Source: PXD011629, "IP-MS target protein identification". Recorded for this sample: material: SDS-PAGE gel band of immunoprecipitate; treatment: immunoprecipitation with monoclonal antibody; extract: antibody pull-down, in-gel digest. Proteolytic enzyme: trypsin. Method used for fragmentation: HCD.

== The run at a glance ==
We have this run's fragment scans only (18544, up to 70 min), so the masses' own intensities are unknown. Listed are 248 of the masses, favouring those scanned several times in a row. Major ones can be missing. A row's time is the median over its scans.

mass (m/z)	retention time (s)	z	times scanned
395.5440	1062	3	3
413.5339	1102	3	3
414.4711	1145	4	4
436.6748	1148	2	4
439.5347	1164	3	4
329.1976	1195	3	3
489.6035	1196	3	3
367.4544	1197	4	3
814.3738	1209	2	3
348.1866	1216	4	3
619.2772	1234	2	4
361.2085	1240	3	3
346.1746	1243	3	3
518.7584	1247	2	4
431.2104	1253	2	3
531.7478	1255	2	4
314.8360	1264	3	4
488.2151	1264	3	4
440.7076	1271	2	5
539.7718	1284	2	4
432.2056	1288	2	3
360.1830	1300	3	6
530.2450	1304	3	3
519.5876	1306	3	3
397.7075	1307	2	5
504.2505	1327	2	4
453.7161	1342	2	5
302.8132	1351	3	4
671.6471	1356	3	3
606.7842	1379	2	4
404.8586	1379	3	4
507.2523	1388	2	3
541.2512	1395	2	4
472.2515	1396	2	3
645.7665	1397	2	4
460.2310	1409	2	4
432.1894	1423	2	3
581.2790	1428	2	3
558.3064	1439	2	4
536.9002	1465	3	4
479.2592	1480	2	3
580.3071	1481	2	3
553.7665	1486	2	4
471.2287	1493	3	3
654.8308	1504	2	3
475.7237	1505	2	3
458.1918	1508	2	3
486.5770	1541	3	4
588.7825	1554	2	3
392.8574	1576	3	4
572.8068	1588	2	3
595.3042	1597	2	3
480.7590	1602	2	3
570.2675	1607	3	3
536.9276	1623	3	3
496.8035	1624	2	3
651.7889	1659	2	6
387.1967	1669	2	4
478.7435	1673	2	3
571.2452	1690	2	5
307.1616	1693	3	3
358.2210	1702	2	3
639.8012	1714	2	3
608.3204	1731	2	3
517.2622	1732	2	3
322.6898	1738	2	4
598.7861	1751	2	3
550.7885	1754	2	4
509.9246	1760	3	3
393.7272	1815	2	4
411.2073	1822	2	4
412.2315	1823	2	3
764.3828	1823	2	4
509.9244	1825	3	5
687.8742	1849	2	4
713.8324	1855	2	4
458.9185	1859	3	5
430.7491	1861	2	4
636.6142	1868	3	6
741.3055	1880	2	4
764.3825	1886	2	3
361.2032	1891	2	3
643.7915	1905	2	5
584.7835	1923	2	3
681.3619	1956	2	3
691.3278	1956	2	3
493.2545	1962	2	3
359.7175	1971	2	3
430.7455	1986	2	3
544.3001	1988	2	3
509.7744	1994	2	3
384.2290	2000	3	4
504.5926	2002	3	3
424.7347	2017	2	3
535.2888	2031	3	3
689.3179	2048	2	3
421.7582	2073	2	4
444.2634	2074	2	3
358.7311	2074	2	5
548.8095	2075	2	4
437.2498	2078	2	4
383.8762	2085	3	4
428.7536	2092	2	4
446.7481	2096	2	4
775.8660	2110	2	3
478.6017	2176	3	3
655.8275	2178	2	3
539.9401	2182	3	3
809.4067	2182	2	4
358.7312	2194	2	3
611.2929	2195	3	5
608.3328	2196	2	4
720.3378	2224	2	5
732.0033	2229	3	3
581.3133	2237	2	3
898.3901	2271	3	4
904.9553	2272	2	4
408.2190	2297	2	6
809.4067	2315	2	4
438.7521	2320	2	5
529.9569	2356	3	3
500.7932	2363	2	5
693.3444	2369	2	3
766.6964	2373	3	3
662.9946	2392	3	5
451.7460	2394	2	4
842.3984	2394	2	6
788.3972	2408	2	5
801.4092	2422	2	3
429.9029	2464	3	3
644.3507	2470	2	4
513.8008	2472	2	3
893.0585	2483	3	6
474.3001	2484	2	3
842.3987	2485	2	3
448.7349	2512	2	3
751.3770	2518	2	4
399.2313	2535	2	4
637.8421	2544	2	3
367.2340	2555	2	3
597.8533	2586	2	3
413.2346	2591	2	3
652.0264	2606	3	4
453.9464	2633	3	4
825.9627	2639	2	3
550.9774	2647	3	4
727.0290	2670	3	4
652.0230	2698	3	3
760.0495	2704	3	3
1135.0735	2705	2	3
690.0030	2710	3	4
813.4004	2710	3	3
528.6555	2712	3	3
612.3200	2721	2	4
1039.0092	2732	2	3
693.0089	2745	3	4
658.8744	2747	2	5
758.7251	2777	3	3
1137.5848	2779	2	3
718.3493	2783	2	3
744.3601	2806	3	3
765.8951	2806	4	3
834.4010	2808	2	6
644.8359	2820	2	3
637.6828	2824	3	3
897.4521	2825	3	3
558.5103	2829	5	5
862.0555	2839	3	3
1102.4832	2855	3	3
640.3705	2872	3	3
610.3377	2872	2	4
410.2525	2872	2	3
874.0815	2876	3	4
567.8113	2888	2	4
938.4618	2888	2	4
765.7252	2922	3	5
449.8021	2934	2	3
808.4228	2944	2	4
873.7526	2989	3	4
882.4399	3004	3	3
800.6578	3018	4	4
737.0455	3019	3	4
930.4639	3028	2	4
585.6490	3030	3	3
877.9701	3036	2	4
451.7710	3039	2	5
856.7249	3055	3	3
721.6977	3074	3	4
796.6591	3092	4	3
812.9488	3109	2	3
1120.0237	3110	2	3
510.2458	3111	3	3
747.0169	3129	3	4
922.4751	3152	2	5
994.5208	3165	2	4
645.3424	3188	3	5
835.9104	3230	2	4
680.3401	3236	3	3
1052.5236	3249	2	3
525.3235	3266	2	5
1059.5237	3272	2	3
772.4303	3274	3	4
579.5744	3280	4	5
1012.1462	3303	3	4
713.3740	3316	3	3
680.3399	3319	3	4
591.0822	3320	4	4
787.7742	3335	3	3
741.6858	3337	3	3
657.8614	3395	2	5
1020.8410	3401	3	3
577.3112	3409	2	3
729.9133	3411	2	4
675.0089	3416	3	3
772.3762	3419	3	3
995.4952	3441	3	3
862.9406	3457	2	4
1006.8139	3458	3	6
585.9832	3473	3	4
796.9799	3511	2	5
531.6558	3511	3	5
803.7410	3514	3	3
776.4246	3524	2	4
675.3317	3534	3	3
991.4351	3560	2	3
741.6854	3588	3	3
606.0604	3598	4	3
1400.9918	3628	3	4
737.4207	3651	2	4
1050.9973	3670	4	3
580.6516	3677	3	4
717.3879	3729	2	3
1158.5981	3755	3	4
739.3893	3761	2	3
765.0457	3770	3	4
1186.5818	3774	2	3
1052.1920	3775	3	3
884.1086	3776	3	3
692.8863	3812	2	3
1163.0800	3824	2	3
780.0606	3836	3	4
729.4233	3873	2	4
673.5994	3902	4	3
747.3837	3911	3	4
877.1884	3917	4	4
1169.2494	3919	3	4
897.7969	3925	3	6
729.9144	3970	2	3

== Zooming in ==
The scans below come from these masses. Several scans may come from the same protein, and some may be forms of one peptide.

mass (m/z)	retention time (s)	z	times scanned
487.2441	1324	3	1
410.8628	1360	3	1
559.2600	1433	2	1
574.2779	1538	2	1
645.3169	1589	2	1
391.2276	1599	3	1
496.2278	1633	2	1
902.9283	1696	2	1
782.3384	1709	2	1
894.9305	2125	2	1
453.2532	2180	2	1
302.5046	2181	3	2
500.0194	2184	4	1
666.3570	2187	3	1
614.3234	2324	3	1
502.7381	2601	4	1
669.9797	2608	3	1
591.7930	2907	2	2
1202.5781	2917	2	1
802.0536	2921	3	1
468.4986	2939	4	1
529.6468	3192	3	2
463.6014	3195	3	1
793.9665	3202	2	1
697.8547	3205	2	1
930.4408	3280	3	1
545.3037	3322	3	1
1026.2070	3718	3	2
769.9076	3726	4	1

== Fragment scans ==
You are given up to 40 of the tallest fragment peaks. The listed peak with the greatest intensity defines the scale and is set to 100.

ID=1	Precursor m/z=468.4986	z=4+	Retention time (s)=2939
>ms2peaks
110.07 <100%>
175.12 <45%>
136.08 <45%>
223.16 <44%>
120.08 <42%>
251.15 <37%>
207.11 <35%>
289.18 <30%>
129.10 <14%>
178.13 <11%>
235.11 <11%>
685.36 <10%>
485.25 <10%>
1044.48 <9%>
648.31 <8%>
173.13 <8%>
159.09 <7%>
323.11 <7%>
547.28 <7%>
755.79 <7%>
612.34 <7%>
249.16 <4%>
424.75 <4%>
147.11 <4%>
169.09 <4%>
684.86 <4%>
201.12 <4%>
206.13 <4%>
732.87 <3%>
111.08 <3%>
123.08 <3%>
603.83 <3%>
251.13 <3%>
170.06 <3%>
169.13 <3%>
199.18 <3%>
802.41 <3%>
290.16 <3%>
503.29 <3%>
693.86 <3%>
Peptide call: HLSFYIFDRDVFRR (90%)
Assignments: 110.07 is imm. H; 120.08 is imm. F; 136.08 is imm. Y; 173.13 is int. LS-CO; 175.12 is y1; 201.12 is int. LS; 207.11 is int. SF-CO; 223.16 is a2; 235.11 is int. SF; 251.15 is b2; 289.18 is y4++; 424.75 is y6++; 485.25 is b4; 547.28 is y8-NH3++; 603.83 is y9-NH3++; 612.34 is y9++; 648.31 is b5; 684.86 is y10-H2O++; 685.36 is y10-NH3++; 693.86 is y10++; 802.41 is y12-NH3++

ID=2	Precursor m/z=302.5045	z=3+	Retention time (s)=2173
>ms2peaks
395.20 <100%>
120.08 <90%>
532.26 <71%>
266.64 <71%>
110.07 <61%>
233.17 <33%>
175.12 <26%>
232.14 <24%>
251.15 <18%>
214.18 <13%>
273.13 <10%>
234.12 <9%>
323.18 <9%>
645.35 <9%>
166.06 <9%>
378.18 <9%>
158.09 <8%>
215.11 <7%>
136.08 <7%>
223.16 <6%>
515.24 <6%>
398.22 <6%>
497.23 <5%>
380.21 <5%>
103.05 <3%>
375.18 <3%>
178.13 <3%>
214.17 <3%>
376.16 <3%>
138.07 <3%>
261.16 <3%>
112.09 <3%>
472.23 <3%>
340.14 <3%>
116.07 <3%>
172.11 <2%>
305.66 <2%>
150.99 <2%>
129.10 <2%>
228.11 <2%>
Peptide call: LFLHYGR (99%)
Assignments: 110.07 is imm. H; 112.09 is imm. R-NH3; 120.08 is imm. F; 136.08 is imm. Y; 158.09 is y1-NH3; 175.12 is y1; 215.11 is y2-NH3; 223.16 is int. LH-CO; 232.14 is y2; 233.17 is a2; 251.15 is int. LH; 261.16 is b2; 266.64 is y4++; 323.18 is y5++; 378.18 is y3-NH3; 395.20 is y3; 398.22 is int. FLH; 515.24 is y4-NH3; 532.26 is y4; 645.35 is y5

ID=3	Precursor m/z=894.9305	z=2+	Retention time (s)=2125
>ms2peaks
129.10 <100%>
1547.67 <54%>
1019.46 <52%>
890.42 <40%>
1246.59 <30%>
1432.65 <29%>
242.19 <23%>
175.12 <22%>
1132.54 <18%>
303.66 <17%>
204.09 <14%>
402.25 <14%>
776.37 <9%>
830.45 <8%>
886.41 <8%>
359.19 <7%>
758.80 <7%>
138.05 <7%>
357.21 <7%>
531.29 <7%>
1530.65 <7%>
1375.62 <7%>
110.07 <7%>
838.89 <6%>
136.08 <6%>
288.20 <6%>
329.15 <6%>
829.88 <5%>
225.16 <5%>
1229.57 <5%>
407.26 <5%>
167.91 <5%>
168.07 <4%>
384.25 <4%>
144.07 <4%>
Peptide call: LKDGENLENNMENLR (99%)
Assignments: 175.12 is y1; 225.16 is b2-NH3; 242.19 is b2; 288.20 is y2; 357.21 is b3; 402.25 is y3; 531.29 is y4; 776.37 is y6; 829.88 is y14-NH3++; 886.41 is p-NH3++; 890.42 is y7; 1019.46 is y8; 1132.54 is y9; 1229.57 is y10-NH3; 1246.59 is y10; 1375.62 is y11; 1432.65 is y12; 1530.65 is y13-NH3; 1547.67 is y13

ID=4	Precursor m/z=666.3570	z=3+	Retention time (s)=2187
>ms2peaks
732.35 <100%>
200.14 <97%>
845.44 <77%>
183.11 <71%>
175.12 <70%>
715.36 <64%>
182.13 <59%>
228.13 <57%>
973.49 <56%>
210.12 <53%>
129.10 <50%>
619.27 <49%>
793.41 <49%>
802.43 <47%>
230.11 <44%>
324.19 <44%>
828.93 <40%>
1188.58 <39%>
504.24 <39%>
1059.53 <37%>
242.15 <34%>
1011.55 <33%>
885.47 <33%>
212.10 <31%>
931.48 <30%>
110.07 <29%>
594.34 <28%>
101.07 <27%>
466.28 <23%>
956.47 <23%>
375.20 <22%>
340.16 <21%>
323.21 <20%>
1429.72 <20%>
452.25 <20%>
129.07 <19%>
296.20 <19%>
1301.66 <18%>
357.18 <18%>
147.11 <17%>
Peptide call: QVIAGVGALEQEHAQYKR (99%)
Assignments: 101.07 is a1; 110.07 is imm. H; 129.07 is int. AG; 175.12 is y1; 200.14 is a2; 210.12 is b2-H2O; 228.13 is b2; 242.15 is int. IAG; 323.21 is b3-H2O; 324.19 is b3-NH3; 452.25 is b5-NH3; 466.28 is y3; 594.34 is y4; 715.36 is y12++; 793.41 is y14++; 802.43 is y6; 828.93 is y15++; 885.47 is y16++; 931.48 is y7; 1059.53 is y8; 1188.58 is y9; 1301.66 is y10; 1429.72 is y12

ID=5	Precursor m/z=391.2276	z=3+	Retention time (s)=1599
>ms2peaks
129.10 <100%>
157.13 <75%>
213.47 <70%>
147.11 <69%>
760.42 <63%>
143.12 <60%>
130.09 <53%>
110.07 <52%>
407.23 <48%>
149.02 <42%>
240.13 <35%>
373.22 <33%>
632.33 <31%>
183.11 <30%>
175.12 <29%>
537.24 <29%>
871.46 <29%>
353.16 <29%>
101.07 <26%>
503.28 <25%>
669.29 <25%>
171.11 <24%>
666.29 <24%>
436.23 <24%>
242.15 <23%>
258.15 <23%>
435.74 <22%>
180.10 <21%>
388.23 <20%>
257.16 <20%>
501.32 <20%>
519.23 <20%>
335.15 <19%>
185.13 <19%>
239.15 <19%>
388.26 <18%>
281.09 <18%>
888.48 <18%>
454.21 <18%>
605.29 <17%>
Peptide call: VAIQKEDLQK (99%)
Assignments: 101.07 is imm. Q; 129.10 is y1-H2O; 130.09 is y1-NH3; 143.12 is a2; 147.11 is y1; 171.11 is b2; 257.16 is y2-H2O; 258.15 is y2-NH3; 388.26 is y3; 435.74 is y7-H2O++; 436.23 is y7-NH3++; 503.28 is y4; 632.33 is y5; 760.42 is y6; 871.46 is y7-NH3; 888.48 is y7

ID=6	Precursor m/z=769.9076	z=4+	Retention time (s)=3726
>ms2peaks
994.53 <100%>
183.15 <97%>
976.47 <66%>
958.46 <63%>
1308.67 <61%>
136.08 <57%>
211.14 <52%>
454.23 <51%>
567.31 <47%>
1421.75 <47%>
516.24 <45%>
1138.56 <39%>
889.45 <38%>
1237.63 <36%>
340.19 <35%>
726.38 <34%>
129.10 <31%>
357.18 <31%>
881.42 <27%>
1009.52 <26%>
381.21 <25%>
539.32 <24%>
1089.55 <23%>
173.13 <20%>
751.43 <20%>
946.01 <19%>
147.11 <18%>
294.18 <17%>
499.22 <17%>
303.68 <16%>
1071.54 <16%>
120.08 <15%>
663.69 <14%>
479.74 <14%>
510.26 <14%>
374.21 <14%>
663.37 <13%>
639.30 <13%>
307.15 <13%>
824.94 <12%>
Peptide call: SKGDQPLYSIPIENILAVEKLEEESFK (99%)
Assignments: 120.08 is imm. F; 129.10 is y1-H2O; 136.08 is imm. Y; 147.11 is y1; 183.15 is int. PL-CO; 211.14 is int. PL; 294.18 is y2; 307.15 is b6++; 340.19 is int. PIE; 357.18 is int. IEN; 374.21 is int. PLY; 381.21 is y3; 454.23 is int. DQPL; 479.74 is b9-H2O++; 499.22 is b5-NH3; 510.26 is y4; 516.24 is b5; 567.31 is int. PIENI; 639.30 is y5; 726.38 is b7; 824.94 is y14++; 881.42 is y7; 946.01 is y16++; 958.46 is b9-H2O; 976.47 is b9; 994.53 is y17++; 1009.52 is y8; 1071.54 is b10-H2O; 1089.55 is b10; 1138.56 is y9; 1237.63 is y10; 1308.67 is y11; 1421.75 is y12

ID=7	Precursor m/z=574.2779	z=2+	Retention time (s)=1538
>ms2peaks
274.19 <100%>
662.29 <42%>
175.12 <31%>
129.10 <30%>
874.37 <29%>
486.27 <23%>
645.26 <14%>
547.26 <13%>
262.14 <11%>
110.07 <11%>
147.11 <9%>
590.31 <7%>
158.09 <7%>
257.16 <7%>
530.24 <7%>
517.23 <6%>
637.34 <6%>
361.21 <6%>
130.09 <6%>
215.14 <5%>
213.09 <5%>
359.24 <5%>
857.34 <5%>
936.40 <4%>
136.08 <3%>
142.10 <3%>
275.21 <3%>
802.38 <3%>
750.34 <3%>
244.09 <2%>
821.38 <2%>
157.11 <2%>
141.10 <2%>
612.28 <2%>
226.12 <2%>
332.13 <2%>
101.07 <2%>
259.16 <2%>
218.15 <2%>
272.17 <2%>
Peptide call: RFQDDPDVR (99%)
Assignments: 101.07 is imm. Q; 157.11 is y1-H2O; 158.09 is y1-NH3; 175.12 is y1; 213.09 is int. DP; 244.09 is int. QD; 257.16 is y2-NH3; 274.19 is y2; 486.27 is y4; 530.24 is b4-NH3; 547.26 is b4; 645.26 is b5-NH3; 662.29 is b5; 857.34 is b7-NH3; 874.37 is b7

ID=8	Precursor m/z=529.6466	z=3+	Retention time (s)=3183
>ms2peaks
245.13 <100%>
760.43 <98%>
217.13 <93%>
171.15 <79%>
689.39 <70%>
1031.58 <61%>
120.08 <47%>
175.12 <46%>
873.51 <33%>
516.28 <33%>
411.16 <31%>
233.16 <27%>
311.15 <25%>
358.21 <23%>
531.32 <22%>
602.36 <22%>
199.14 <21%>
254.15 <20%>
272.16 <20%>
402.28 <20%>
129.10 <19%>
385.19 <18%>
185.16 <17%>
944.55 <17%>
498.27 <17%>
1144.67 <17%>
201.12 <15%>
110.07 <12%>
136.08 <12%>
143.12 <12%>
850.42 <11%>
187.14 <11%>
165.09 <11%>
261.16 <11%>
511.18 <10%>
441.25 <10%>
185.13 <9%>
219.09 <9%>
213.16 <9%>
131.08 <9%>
Peptide call: VVPFISAIASAEVKR (99%)
Assignments: 120.08 is imm. F; 171.15 is a2; 175.12 is y1; 185.13 is int. AI; 199.14 is b2; 201.12 is int. IS; 217.13 is int. PF-CO; 233.16 is int. FI-CO; 245.13 is int. PF; 254.15 is int. ISA-H2O; 261.16 is int. FI; 272.16 is int. ISA; 358.21 is int. PFI; 402.28 is y3; 516.28 is int. PFISA; 531.32 is y4; 602.36 is y5; 689.39 is y6; 760.43 is y7; 873.51 is y8; 944.55 is y9; 1031.58 is y10; 1144.67 is y11

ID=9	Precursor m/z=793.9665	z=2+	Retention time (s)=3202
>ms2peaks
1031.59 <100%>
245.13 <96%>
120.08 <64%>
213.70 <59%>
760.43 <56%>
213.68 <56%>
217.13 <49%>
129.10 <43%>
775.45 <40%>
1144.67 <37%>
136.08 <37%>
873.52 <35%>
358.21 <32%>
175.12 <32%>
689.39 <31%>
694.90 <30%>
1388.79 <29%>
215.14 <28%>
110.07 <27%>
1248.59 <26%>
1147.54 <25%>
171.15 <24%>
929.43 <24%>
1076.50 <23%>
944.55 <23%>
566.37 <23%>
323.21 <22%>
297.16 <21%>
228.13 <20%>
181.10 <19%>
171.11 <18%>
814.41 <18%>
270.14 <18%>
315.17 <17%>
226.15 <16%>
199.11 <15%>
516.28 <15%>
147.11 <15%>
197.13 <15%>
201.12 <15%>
Same neutral mass as scan 8, at another charge and at about the same time. Recurring here: that scan's y1, y6, y7, y8, y9, y10 and y11.
Peptide call: VVPFISAIASAEVKR (99%)
Assignments: 120.08 is imm. F; 171.15 is a2; 175.12 is y1; 358.21 is int. PFI; 516.28 is int. PFISA; 689.39 is y6; 694.90 is y13++; 760.43 is y7; 873.52 is y8; 944.55 is y9; 1031.59 is y10; 1144.67 is y11; 1388.79 is y13

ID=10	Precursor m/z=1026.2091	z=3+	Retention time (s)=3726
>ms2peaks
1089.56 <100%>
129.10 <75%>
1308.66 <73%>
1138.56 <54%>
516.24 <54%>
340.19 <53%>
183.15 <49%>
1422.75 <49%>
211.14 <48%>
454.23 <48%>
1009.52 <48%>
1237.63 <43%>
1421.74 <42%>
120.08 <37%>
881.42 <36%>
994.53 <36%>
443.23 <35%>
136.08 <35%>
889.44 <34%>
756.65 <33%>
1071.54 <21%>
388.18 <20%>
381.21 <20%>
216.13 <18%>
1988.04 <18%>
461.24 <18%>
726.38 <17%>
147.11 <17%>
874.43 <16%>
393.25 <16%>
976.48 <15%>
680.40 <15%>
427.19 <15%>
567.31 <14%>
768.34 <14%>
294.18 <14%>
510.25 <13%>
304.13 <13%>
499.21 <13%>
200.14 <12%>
The same neutral mass as scan 6, in a different charge state and at about the same time. The peaks in common include that scan's y4, y7, y8, y9, y10, y11, y12 and y17++.
Peptide call: SKGDQPLYSIPIENILAVEKLEEESFK (99%)
Assignments: 120.08 is imm. F; 129.10 is y1-H2O; 136.08 is imm. Y; 147.11 is y1; 183.15 is int. PL-CO; 211.14 is int. PL; 216.13 is b2; 294.18 is y2; 340.19 is int. PIE; 381.21 is y3; 388.18 is b4; 454.23 is int. DQPL; 461.24 is int. PLYS; 499.21 is b5-NH3; 510.25 is y4; 516.24 is b5; 567.31 is int. PIENI; 680.40 is int. PIENIL; 726.38 is b7; 768.34 is y6; 881.42 is y7; 889.44 is b8; 976.48 is b9; 994.53 is y17++; 1009.52 is y8; 1071.54 is b10-H2O; 1089.56 is b10; 1138.56 is y9; 1237.63 is y10; 1308.66 is y11; 1421.74 is y12; 1422.75 is y12 13C

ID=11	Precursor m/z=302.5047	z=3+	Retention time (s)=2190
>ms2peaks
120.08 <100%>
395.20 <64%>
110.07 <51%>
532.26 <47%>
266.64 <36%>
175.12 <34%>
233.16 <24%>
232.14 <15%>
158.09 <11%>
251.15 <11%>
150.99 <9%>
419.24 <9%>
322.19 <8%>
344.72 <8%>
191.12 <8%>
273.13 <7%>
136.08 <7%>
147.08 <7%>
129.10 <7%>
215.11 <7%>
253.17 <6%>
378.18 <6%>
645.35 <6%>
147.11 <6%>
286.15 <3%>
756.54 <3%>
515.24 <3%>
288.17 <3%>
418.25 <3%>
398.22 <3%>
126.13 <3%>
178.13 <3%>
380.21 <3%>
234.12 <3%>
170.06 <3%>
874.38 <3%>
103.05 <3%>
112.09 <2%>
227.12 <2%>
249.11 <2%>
The same precursor as scan 2 and at about the same time. The peaks in common include scan 2's y1, y2, y3, y4, y4++ and y5.
Peptide call: LFLHYGR (99%)
Assignments: 110.07 is imm. H; 112.09 is imm. R-NH3; 120.08 is imm. F; 136.08 is imm. Y; 158.09 is y1-NH3; 175.12 is y1; 215.11 is y2-NH3; 232.14 is y2; 233.16 is a2; 251.15 is int. LH; 266.64 is y4++; 378.18 is y3-NH3; 395.20 is y3; 398.22 is int. FLH; 515.24 is y4-NH3; 532.26 is y4; 645.35 is y5

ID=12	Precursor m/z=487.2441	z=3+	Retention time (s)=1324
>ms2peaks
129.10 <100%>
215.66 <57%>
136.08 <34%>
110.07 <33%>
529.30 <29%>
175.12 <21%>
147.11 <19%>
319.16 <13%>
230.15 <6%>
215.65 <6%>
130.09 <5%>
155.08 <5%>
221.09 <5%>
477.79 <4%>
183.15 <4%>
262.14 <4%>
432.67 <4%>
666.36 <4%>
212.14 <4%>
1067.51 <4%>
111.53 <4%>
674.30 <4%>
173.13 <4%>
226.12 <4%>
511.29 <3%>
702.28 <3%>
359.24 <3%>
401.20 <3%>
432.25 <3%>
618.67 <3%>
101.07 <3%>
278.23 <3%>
Peptide call: TKYGSQEHPIGDK (99%)
Assignments: 101.07 is imm. Q; 110.07 is imm. H; 129.10 is y1-H2O; 130.09 is y1-NH3; 136.08 is imm. Y; 147.11 is y1; 212.14 is b2-H2O; 221.09 is int. YG; 230.15 is b2; 262.14 is y2; 319.16 is y3; 432.25 is y4; 511.29 is y5-H2O; 529.30 is y5; 666.36 is y6; 1067.51 is y10

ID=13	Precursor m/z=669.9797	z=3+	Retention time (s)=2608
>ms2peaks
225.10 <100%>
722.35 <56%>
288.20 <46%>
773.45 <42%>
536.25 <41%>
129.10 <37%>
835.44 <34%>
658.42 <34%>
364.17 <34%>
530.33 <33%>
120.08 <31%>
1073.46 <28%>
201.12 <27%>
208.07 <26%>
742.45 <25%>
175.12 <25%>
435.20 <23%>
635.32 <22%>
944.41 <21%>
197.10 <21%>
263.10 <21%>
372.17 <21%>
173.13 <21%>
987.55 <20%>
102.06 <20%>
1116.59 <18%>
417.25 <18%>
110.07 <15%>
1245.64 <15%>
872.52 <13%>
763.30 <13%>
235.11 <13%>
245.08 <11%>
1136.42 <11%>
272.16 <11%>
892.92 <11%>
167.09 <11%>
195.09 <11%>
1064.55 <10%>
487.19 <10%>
Peptide call: SHFDFEEEDVDKLEIR (99%)
Assignments: 102.06 is imm. E; 110.07 is imm. H; 120.08 is imm. F; 175.12 is y1; 197.10 is a2; 225.10 is b2; 235.11 is int. FD-CO; 245.08 is int. ED; 263.10 is int. FD; 288.20 is y2; 372.17 is b3; 417.25 is y3; 487.19 is b4; 530.33 is y4; 658.42 is y5; 763.30 is b6; 773.45 is y6; 872.52 is y7; 987.55 is y8; 1116.59 is y9; 1136.42 is b9; 1245.64 is y10

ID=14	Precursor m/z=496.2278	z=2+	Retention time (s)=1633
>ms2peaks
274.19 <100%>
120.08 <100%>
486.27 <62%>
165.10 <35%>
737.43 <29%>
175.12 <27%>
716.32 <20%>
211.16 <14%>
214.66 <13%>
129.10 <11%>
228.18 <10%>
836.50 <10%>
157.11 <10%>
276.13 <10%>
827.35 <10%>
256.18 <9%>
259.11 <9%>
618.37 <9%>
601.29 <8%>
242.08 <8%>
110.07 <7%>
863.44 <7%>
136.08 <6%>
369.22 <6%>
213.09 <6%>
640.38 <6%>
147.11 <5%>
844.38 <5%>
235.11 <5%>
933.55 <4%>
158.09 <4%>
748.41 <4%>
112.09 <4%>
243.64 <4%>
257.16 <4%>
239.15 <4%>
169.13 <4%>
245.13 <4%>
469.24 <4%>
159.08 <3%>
Compared with scan 7, the neutral mass is about 156.10 Da lighter. Recurring here: that scan's y1, y2 and y4.
Peptide call: FQDDPDVR (99%)
Assignments: 112.09 is imm. R-NH3; 120.08 is imm. F; 157.11 is y1-H2O; 158.09 is y1-NH3; 175.12 is y1; 213.09 is int. DP; 243.64 is y4++; 257.16 is y2-NH3; 259.11 is b2-NH3; 274.19 is y2; 276.13 is b2; 469.24 is y4-NH3; 486.27 is y4; 601.29 is y5; 716.32 is y6; 827.35 is y7-NH3; 844.38 is y7
Probably mixed in: RVPPPALSR, 2+, precursor 496.80. Ions: 256.18 is b2; 618.37 is b6; 640.38 is y6; 737.43 is y7; 836.50 is y8

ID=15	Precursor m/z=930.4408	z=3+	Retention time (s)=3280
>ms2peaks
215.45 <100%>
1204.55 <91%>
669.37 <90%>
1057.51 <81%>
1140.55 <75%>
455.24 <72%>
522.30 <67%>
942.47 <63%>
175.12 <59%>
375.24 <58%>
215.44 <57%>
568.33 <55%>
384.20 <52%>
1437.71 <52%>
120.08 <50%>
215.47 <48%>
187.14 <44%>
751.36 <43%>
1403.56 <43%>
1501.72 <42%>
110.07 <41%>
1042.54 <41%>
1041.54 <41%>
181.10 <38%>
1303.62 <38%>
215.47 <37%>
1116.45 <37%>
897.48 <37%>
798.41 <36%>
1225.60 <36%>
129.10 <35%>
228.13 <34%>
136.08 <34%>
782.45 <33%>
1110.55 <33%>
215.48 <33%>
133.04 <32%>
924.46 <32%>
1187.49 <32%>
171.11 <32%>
Peptide call: VFHAITESGVSC(cam)PTVM(ox)C(cam)DIFFSLR (99%)
Assignments: 110.07 is imm. H; 120.08 is imm. F; 133.04 is imm. C(cam); 175.12 is y1; 375.24 is y3; 384.20 is b3; 455.24 is b4; 522.30 is y4; 568.33 is b5; 669.37 is b6; 751.36 is y12++; 782.45 is y6; 798.41 is b7; 897.48 is y7; 924.46 is b9-H2O; 942.47 is b9; 1041.54 is b10; 1042.54 is b10 13C; 1057.51 is y8; 1110.55 is b11-H2O; 1140.55 is y9-CH4SO; 1204.55 is y9; 1303.62 is y10; 1437.71 is y12-CH4SO; 1501.72 is y12

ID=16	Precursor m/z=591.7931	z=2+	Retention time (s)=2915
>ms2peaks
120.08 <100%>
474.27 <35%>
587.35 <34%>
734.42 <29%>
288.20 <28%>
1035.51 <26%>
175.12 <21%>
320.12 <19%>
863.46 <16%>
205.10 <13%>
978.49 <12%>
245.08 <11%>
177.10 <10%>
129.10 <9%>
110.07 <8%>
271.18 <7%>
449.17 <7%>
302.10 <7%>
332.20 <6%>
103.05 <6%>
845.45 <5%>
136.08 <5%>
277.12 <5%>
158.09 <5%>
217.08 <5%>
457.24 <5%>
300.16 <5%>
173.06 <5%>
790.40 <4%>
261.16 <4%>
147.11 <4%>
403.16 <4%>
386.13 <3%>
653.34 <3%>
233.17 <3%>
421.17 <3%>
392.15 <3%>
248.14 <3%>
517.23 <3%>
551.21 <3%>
Peptide call: FGDEFLGELR (99%)
Assignments: 120.08 is imm. F; 158.09 is y1-NH3; 173.06 is int. GD; 175.12 is y1; 177.10 is a2; 205.10 is b2; 217.08 is int. DE-CO; 233.17 is int. FL-CO; 245.08 is int. DE; 261.16 is int. FL; 271.18 is y2-NH3; 277.12 is int. EF; 288.20 is y2; 300.16 is int. LGE; 302.10 is int. GDE; 320.12 is b3; 392.15 is int. DEF; 421.17 is a4; 449.17 is b4; 457.24 is y4-NH3; 474.27 is y4; 587.35 is y5; 734.42 is y6; 845.45 is y7-H2O; 863.46 is y7; 978.49 is y8; 1035.51 is y9

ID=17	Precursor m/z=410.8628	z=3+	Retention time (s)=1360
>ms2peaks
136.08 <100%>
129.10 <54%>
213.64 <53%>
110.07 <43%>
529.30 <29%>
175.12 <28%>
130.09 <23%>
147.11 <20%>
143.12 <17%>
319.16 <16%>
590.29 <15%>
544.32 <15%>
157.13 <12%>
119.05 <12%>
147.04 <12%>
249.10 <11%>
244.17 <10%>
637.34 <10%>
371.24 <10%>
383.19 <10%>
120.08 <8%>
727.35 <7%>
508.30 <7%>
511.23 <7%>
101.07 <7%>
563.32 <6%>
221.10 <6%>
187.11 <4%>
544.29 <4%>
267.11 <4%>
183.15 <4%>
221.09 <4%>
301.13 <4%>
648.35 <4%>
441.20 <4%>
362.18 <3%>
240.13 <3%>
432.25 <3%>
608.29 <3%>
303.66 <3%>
Compared with scan 12, the neutral mass is about 229.14 Da lighter. Recurring here: scan 12's y1, y3, y4 and y5.
Peptide call: YGSQEHPIGDK (99%)
Assignments: 101.07 is imm. Q; 110.07 is imm. H; 129.10 is y1-H2O; 130.09 is y1-NH3; 136.08 is imm. Y; 147.11 is y1; 221.09 is b2; 249.10 is int. EH-H2O; 267.11 is int. EH; 319.16 is y3; 383.19 is int. PIGD; 432.25 is y4; 529.30 is y5; 648.35 is y6-H2O

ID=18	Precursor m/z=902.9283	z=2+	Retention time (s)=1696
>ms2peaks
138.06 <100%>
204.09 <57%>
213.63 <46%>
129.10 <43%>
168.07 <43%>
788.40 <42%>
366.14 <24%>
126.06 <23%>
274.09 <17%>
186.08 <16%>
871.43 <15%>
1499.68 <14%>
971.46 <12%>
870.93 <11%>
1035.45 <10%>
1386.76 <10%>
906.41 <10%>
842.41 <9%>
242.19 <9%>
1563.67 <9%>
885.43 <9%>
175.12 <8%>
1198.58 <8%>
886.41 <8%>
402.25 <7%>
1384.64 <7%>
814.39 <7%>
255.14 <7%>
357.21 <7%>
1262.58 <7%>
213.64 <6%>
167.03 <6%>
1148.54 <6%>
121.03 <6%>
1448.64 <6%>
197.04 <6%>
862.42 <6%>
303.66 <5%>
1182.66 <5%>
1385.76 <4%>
Against scan 3, the neutral mass is about 16.00 Da heavier. Shared peaks include scan 3's b2, b3, y1 and y3. Moved by the same mass: that scan's y7 to 906.41, y8 to 1035.45, y9 to 1148.54, y10 to 1262.58, y12 to 1448.64.
Peptide call: LKDGENLENNM(ox)ENLR (90%)
Assignments: 175.12 is y1; 242.19 is b2; 357.21 is b3; 402.25 is y3; 842.41 is y7-CH4SO; 870.93 is p-CH4SO++; 871.43 is p-CH4SO++ 13C; 906.41 is y7; 971.46 is y8-CH4SO; 1035.45 is y8; 1148.54 is y9; 1198.58 is y10-CH4SO; 1262.58 is y10; 1384.64 is y12-CH4SO; 1448.64 is y12; 1499.68 is y13-CH4SO; 1563.67 is y13

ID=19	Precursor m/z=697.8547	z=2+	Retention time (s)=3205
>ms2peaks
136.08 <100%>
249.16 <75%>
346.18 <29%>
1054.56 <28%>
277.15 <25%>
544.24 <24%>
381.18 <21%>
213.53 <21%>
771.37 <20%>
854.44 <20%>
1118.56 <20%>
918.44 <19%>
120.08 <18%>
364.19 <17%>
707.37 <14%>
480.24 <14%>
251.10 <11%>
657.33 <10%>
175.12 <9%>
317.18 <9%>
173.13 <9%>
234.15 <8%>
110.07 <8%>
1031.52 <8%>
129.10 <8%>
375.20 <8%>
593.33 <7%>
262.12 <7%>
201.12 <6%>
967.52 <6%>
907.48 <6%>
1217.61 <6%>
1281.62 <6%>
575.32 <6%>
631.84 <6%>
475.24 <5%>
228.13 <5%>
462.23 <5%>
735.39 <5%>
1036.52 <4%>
Peptide call: IYSLFNLYM(ox)SK (99%)
Assignments: 120.08 is imm. F; 129.10 is y1-H2O; 136.08 is imm. Y; 173.13 is int. SL-CO; 201.12 is int. SL; 228.13 is int. NL; 234.15 is y2; 249.16 is a2; 251.10 is int. YS; 262.12 is int. FN; 277.15 is b2; 317.18 is y3-CH4SO; 346.18 is b3-H2O; 364.19 is b3; 375.20 is int. LFN; 381.18 is y3; 462.23 is int. SLFN; 480.24 is y4-CH4SO; 544.24 is y4; 593.33 is y5-CH4SO; 657.33 is y5; 707.37 is y6-CH4SO; 771.37 is y6; 854.44 is y7-CH4SO; 918.44 is y7; 967.52 is y8-CH4SO; 1031.52 is y8; 1054.56 is y9-CH4SO; 1118.56 is y9; 1217.61 is y10-CH4SO; 1281.62 is y10

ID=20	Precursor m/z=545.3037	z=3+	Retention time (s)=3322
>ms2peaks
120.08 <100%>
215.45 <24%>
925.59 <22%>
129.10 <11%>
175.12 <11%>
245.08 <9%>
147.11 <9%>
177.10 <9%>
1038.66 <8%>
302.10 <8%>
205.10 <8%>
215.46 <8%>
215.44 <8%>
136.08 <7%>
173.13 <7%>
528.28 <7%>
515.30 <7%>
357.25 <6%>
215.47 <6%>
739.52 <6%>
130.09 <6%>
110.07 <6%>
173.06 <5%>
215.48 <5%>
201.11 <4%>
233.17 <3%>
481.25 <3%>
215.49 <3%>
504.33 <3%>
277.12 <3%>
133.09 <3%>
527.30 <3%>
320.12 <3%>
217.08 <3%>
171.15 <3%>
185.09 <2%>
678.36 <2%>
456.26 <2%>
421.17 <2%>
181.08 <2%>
Relative to scan 16, the neutral mass is about 451.32 Da heavier. Recurring here: that scan's b2 and b3. Shifted by that mass: scan 16's y2 to 739.52 (y6 here), y4 to 925.59 (y8 here), y5 to 1038.66 (y9 here).
Peptide call: FGDEFLGELRIPLK (99%)
Assignments: 120.08 is imm. F; 129.10 is y1-H2O; 130.09 is y1-NH3; 147.11 is y1; 173.06 is int. GD; 177.10 is a2; 205.10 is b2; 217.08 is int. DE-CO; 245.08 is int. DE; 277.12 is int. EF; 302.10 is int. GDE; 320.12 is b3; 357.25 is y3; 456.26 is int. GELR; 739.52 is y6; 925.59 is y8; 1038.66 is y9

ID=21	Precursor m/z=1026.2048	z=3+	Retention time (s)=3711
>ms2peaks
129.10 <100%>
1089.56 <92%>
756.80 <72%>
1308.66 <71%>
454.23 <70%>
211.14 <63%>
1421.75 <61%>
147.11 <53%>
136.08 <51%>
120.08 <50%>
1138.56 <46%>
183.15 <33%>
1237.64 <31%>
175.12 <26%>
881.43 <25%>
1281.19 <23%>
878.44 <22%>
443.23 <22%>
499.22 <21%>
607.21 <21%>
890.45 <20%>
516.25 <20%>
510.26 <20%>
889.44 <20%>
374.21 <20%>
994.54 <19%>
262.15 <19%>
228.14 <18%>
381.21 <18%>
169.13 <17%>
The same neutral mass as scan 6, at another charge and at about the same time. Recurring here: that scan's y3, y4, y7, y9, y10, y11, y12 and y17++.
Peptide call: SKGDQPLYSIPIENILAVEKLEEESFK (90%)
Assignments: 120.08 is imm. F; 129.10 is y1-H2O; 136.08 is imm. Y; 147.11 is y1; 183.15 is int. PL-CO; 211.14 is int. PL; 228.14 is int. NI; 374.21 is int. PLY; 381.21 is y3; 454.23 is int. DQPL; 499.22 is b5-NH3; 510.26 is y4; 516.25 is b5; 881.43 is y7; 889.44 is b8; 890.45 is b8 13C; 994.54 is y17++; 1089.56 is b10; 1138.56 is y9; 1237.64 is y10; 1281.19 is y22++; 1308.66 is y11; 1421.75 is y12

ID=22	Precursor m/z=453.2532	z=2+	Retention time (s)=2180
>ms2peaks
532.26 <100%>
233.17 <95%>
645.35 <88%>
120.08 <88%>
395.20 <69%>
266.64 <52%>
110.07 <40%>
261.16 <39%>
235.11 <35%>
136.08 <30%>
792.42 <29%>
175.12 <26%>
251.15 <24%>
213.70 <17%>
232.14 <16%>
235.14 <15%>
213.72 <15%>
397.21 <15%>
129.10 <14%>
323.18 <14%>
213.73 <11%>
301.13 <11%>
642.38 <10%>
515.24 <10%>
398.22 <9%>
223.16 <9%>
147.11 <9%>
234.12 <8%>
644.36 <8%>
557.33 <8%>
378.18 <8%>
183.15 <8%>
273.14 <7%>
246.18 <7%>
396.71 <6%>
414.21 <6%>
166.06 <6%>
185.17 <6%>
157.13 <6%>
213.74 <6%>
Same neutral mass as scan 2, in a different charge state and at about the same time. Recurring here: scan 2's b2, y1, y2, y3, y4, y4++, y5 and y5++.
Peptide call: LFLHYGR (99%)
Assignments: 110.07 is imm. H; 120.08 is imm. F; 136.08 is imm. Y; 175.12 is y1; 223.16 is int. LH-CO; 232.14 is y2; 233.17 is a2; 251.15 is int. LH; 261.16 is b2; 266.64 is y4++; 273.14 is int. HY-CO; 301.13 is int. HY; 323.18 is y5++; 378.18 is y3-NH3; 395.20 is y3; 396.71 is y6++; 398.22 is int. FLH; 414.21 is int. LHY; 515.24 is y4-NH3; 532.26 is y4; 645.35 is y5; 792.42 is y6

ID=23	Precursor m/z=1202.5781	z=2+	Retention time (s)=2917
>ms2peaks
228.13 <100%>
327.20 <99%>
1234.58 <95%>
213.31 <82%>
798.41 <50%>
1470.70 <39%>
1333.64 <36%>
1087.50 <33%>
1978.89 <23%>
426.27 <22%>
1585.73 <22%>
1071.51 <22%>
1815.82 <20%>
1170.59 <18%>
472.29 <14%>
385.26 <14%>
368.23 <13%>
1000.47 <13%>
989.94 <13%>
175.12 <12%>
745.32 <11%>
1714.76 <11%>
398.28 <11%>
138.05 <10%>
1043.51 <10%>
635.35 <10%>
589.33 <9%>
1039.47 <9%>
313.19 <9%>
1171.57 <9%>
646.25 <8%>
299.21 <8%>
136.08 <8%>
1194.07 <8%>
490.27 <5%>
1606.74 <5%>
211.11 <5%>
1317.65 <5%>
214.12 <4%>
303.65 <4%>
Peptide call: LNVVYTEDHVFSSDYYSPLR (99%)
Assignments: 136.08 is imm. Y; 175.12 is y1; 211.11 is b2-NH3; 214.12 is int. NV; 228.13 is b2; 299.21 is a3; 313.19 is int. NVV; 327.20 is b3; 368.23 is y3-NH3; 385.26 is y3; 398.28 is a4; 426.27 is b4; 472.29 is y4; 589.33 is b5; 635.35 is y5; 798.41 is y6; 989.94 is y16++; 1000.47 is y8; 1039.47 is y17++; 1043.51 is a9; 1071.51 is b9; 1087.50 is y9; 1170.59 is b10; 1194.07 is p-NH3++; 1234.58 is y10; 1317.65 is b11; 1333.64 is y11; 1470.70 is y12; 1585.73 is y13; 1606.74 is b14; 1714.76 is y14; 1815.82 is y15; 1978.89 is y16

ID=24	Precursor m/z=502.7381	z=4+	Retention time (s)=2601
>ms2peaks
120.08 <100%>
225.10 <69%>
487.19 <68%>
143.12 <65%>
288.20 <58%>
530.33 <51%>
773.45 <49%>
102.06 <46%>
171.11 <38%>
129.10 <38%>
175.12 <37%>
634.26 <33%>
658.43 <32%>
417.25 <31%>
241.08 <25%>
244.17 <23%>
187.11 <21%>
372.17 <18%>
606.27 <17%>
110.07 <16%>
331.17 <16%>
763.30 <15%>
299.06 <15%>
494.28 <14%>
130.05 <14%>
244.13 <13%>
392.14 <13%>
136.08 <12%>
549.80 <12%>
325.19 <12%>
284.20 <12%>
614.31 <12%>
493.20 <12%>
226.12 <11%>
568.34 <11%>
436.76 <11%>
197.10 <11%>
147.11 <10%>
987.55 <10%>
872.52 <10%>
Same neutral mass as scan 13, in a different charge state and at about the same time. The peaks in common include that scan's y1, y2, y3, y4, y5, y6, y7 and y8.
Peptide call: SHFDFEEEDVDKLEIR (99%)
Assignments: 102.06 is imm. E; 110.07 is imm. H; 120.08 is imm. F; 175.12 is y1; 197.10 is a2; 225.10 is b2; 244.13 is int. DK; 288.20 is y2; 372.17 is b3; 392.14 is int. DFE; 417.25 is y3; 436.76 is y7++; 487.19 is b4; 494.28 is y8++; 530.33 is y4; 549.80 is y9-H2O++; 606.27 is a5; 614.31 is y10-H2O++; 634.26 is b5; 658.43 is y5; 763.30 is b6; 773.45 is y6; 872.52 is y7; 987.55 is y8

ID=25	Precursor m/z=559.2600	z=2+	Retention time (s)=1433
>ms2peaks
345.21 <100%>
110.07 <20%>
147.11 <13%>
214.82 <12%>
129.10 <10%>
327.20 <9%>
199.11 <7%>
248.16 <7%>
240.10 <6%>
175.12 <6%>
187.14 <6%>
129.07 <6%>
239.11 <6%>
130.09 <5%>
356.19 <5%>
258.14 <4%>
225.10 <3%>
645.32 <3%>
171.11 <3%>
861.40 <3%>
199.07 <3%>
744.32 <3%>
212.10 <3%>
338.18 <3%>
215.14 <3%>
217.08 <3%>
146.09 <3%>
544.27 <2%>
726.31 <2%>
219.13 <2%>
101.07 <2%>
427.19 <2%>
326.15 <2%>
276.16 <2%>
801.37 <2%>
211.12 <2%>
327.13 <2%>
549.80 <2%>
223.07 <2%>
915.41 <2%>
Peptide call: QQSETSTHSI (99%)
Assignments: 101.07 is a1; 110.07 is imm. H; 219.13 is y2; 239.11 is b2-H2O; 240.10 is b2-NH3; 326.15 is b3-H2O; 327.13 is b3-NH3; 338.18 is y3-H2O; 356.19 is y3; 427.19 is int. TSTH; 544.27 is y5; 645.32 is y6; 744.32 is b7-H2O; 861.40 is y8

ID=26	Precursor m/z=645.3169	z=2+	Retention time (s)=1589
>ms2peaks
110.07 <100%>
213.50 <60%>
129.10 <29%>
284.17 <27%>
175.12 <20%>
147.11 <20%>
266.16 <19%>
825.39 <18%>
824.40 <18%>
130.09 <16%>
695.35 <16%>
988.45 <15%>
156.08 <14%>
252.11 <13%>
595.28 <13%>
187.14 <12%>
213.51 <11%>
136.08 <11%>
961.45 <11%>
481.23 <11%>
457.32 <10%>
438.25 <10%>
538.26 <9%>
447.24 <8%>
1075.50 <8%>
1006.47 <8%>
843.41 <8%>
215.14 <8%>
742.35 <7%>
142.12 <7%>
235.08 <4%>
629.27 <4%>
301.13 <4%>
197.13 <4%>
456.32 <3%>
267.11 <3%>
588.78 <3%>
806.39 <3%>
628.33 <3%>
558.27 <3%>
Peptide call: LTNHEFTYHK (99%)
Assignments: 110.07 is imm. H; 129.10 is y1-H2O; 130.09 is y1-NH3; 136.08 is imm. Y; 147.11 is y1; 187.14 is a2; 197.13 is b2-H2O; 215.14 is b2; 252.11 is int. NH; 266.16 is y2-H2O; 267.11 is int. HE; 284.17 is y2; 301.13 is int. YH; 447.24 is y3; 481.23 is y7++; 538.26 is y8++; 588.78 is y9++; 595.28 is b5; 695.35 is y5; 742.35 is b6; 806.39 is y6-H2O; 824.40 is y6; 825.39 is b7-H2O; 843.41 is b7; 961.45 is y7; 988.45 is b8-H2O; 1006.47 is b8; 1075.50 is y8

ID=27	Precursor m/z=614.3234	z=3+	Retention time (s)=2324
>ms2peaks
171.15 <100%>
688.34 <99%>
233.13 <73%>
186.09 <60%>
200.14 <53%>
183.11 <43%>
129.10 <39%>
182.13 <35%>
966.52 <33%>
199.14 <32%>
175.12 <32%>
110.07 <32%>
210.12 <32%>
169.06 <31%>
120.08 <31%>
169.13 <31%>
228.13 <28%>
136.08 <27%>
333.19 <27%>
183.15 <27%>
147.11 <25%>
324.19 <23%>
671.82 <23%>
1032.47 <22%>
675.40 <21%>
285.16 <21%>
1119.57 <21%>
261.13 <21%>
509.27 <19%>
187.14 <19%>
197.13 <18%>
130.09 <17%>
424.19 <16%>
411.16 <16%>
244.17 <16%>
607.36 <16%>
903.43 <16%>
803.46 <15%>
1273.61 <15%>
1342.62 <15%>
Compared with scan 4, the neutral mass is about 156.10 Da lighter. Shared peaks include scan 4's b2. Shifted by that mass: that scan's y8 to 903.43 (y7 here), y9 to 1032.47 (y8 here), y12 to 1273.61 (y11 here).
Peptide call: QVIAGVGALEQEHAQYK (90%)
Assignments: 110.07 is imm. H; 129.10 is y1-H2O; 130.09 is y1-NH3; 136.08 is imm. Y; 147.11 is y1; 200.14 is a2; 210.12 is b2-H2O; 228.13 is b2; 285.16 is int. AGVG; 324.19 is b3-NH3; 509.27 is y4; 607.36 is b7-H2O; 903.43 is y7; 1032.47 is y8; 1273.61 is y11

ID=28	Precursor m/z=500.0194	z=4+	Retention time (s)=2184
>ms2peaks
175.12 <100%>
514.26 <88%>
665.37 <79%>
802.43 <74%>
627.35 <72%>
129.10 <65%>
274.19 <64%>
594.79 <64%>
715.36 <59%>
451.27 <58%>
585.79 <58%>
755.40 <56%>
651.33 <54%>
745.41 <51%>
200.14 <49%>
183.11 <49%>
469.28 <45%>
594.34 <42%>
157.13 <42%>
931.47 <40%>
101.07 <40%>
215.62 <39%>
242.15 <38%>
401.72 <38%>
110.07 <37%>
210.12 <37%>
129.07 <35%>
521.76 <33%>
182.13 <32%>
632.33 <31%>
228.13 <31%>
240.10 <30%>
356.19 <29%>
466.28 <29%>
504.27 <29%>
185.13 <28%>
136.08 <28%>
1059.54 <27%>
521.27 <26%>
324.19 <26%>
Same neutral mass as scan 4, in a different charge state and at about the same time. The peaks in common include that scan's b2, y1, y3, y4, y6, y7, y8 and y12++.
Peptide call: QVIAGVGALEQEHAQYKR (99%)
Assignments: 101.07 is a1; 110.07 is imm. H; 129.07 is int. AG; 136.08 is imm. Y; 157.13 is int. IA-CO; 175.12 is y1; 185.13 is int. IA; 200.14 is a2; 210.12 is b2-H2O; 228.13 is b2; 242.15 is int. IAG; 324.19 is b3-NH3; 401.72 is y6++; 451.27 is b5-H2O; 466.28 is y3; 469.28 is b5; 521.27 is y8-H2O++; 521.76 is y8-NH3++; 585.79 is y9-H2O++; 594.34 is y4; 594.79 is y9++; 651.33 is y10++; 665.37 is y5; 715.36 is y12++; 802.43 is y6; 931.47 is y7; 1059.54 is y8
Probably mixed in: EREVLQLQEEVK, 3+, precursor 500.61. Ions: 504.27 is y4; 514.26 is b4; 627.35 is b5; 632.33 is y5; 745.41 is y6; 755.40 is b6

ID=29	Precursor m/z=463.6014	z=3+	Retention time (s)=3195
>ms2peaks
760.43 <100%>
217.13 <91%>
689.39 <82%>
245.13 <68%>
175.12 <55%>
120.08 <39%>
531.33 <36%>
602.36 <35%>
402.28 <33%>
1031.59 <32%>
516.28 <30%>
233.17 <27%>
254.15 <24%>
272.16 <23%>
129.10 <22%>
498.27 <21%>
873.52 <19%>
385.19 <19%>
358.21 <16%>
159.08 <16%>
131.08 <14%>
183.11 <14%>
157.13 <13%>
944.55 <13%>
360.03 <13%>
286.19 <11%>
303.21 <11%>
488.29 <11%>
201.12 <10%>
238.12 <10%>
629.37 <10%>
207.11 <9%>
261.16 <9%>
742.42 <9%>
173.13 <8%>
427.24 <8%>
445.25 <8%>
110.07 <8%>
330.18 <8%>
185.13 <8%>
Relative to scan 8, this peptide measures about 198.14 Da lighter. The peaks in common include scan 8's y3, y4, y5, y6, y7, y8, y9 and y10.
Peptide call: PFISAIASAEVKR (99%)
Assignments: 120.08 is imm. F; 131.08 is int. SA-CO; 157.13 is int. AI-CO; 159.08 is int. SA; 173.13 is int. IS-CO; 175.12 is y1; 183.11 is int. IS-H2O; 185.13 is int. AI; 201.12 is int. IS; 217.13 is a2; 233.17 is int. FI-CO; 245.13 is b2; 254.15 is int. ISA-H2O; 261.16 is int. FI; 272.16 is int. ISA; 286.19 is y2-NH3; 303.21 is y2; 358.21 is b3; 402.28 is y3; 427.24 is b4-H2O; 445.25 is b4; 488.29 is a5; 498.27 is b5-H2O; 516.28 is b5; 531.33 is y4; 602.36 is y5; 629.37 is b6; 689.39 is y6; 742.42 is y7-H2O; 760.43 is y7; 873.52 is y8; 944.55 is y9; 1031.59 is y10

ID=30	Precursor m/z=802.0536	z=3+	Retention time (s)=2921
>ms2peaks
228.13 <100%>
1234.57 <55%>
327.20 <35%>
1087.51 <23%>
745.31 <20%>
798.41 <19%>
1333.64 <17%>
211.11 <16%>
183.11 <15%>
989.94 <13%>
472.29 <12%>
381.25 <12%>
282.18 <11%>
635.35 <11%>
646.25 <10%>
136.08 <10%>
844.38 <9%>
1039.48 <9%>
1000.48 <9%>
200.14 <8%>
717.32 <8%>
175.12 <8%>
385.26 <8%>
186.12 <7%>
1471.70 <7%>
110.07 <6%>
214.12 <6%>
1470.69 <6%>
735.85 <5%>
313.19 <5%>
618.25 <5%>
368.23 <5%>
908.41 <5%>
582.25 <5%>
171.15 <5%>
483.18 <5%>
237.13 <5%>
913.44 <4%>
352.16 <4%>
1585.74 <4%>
Same neutral mass as scan 23, in a different charge state and at about the same time. The peaks in common include that scan's y8, y9, y10, y11, y12, y13, y16++ and y17++.
Peptide call: LNVVYTEDHVFSSDYYSPLR (99%)
Assignments: 110.07 is imm. H; 136.08 is imm. Y; 175.12 is y1; 186.12 is int. NV-CO; 200.14 is a2; 211.11 is b2-NH3; 214.12 is int. NV; 228.13 is b2; 237.13 is int. HV; 313.19 is int. NVV; 327.20 is b3; 352.16 is int. DHV; 368.23 is y3-NH3; 385.26 is y3; 472.29 is y4; 483.18 is int. TEDH; 635.35 is y5; 735.85 is y12++; 798.41 is y6; 908.41 is y15++; 913.44 is y7; 989.94 is y16++; 1000.48 is y8; 1039.48 is y17++; 1087.51 is y9; 1234.57 is y10; 1333.64 is y11; 1470.69 is y12; 1471.70 is y12 13C; 1585.74 is y13

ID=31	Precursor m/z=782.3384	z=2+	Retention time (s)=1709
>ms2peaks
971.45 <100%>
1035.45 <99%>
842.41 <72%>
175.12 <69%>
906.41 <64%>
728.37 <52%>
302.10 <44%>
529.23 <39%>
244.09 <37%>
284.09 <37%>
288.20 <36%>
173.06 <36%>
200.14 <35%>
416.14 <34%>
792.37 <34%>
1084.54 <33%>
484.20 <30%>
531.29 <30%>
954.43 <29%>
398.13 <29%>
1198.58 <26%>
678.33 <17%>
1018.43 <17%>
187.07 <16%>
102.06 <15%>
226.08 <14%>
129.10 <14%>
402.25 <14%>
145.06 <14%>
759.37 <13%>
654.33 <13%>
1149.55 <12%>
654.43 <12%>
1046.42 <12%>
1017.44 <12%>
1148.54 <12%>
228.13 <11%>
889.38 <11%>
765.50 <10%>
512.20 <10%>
Compared with scan 18, this peptide measures about 241.18 Da lighter. Recurring here: scan 18's y1, y3, y7, y8 and y9.
Peptide call: DGENLENNM(ox)ENLR (99%)
Assignments: 102.06 is imm. E; 145.06 is a2; 173.06 is b2; 175.12 is y1; 187.07 is int. GE; 200.14 is int. NL-CO; 226.08 is int. EN-H2O; 228.13 is int. NL; 244.09 is int. EN; 284.09 is b3-H2O; 288.20 is y2; 302.10 is b3; 398.13 is b4-H2O; 402.25 is y3; 416.14 is b4; 512.20 is b5-NH3; 529.23 is b5; 531.29 is y4; 678.33 is y5; 728.37 is y6-CH4SO; 792.37 is y6; 842.41 is y7-CH4SO; 889.38 is y7-NH3; 906.41 is y7; 971.45 is y8-CH4SO; 1017.44 is y8-H2O; 1018.43 is y8-NH3; 1035.45 is y8; 1084.54 is y9-CH4SO; 1148.54 is y9; 1149.55 is y9 13C; 1198.58 is y10-CH4SO

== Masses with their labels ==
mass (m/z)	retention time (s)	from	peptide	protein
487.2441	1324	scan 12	TKYGSQEHPIGDK	RASA3
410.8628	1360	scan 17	YGSQEHPIGDK	RASA3
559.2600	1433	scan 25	QQSETSTHSI	RASA3
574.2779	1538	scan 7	RFQDDPDVR	RASA3
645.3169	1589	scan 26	LTNHEFTYHK	RASA3
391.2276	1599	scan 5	VAIQKEDLQK	RASA3
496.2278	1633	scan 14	FQDDPDVR	RASA3
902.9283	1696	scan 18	LKDGENLENNM(ox)ENLR	RASA3
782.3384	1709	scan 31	DGENLENNM(ox)ENLR	RASA3
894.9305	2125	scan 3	LKDGENLENNMENLR	RASA3
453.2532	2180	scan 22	LFLHYGR	RASA3
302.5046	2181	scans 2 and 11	LFLHYGR	RASA3
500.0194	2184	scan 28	QVIAGVGALEQEHAQYKR	RASA3
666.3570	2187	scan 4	QVIAGVGALEQEHAQYKR	RASA3
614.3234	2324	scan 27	QVIAGVGALEQEHAQYK	RASA3
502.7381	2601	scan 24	SHFDFEEEDVDKLEIR	RASA3
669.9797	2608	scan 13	SHFDFEEEDVDKLEIR	RASA3
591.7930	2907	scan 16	FGDEFLGELR	RASA3
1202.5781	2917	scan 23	LNVVYTEDHVFSSDYYSPLR	RASA3
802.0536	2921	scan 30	LNVVYTEDHVFSSDYYSPLR	RASA3
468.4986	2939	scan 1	HLSFYIFDRDVFRR	RASA3
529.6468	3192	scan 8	VVPFISAIASAEVKR	RASA3
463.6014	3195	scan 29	PFISAIASAEVKR	RASA3
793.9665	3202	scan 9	VVPFISAIASAEVKR	RASA3
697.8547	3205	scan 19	IYSLFNLYM(ox)SK	RASA3
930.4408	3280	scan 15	VFHAITESGVSC(cam)PTVM(ox)C(cam)DIFFSLR	RASA3
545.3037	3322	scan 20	FGDEFLGELRIPLK	RASA3
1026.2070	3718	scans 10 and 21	SKGDQPLYSIPIENILAVEKLEEESFK	RASA3
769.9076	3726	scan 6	SKGDQPLYSIPIENILAVEKLEEESFK	RASA3

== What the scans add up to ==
- Scans 1, 2, 3, 4, 5, 6, 7, 8, 9, 10, 11, 12, 13, 14, 15, 16, 17, 18, 19, 20, 21, 22, 23, 24, 25, 26, 27, 28, 29, 30 and 31: 22 peptides of Ras GTPase-activating protein 3 (RASA3, Q14644, Homo sapiens). These scans cover residues 75-88, 95-104, 212-227, 238-251, 285-304, 341-362, 417-431, 437-460, 466-474, 605-641, 733-743, 782-799, 805-817 and 825-834 of its 834 residues.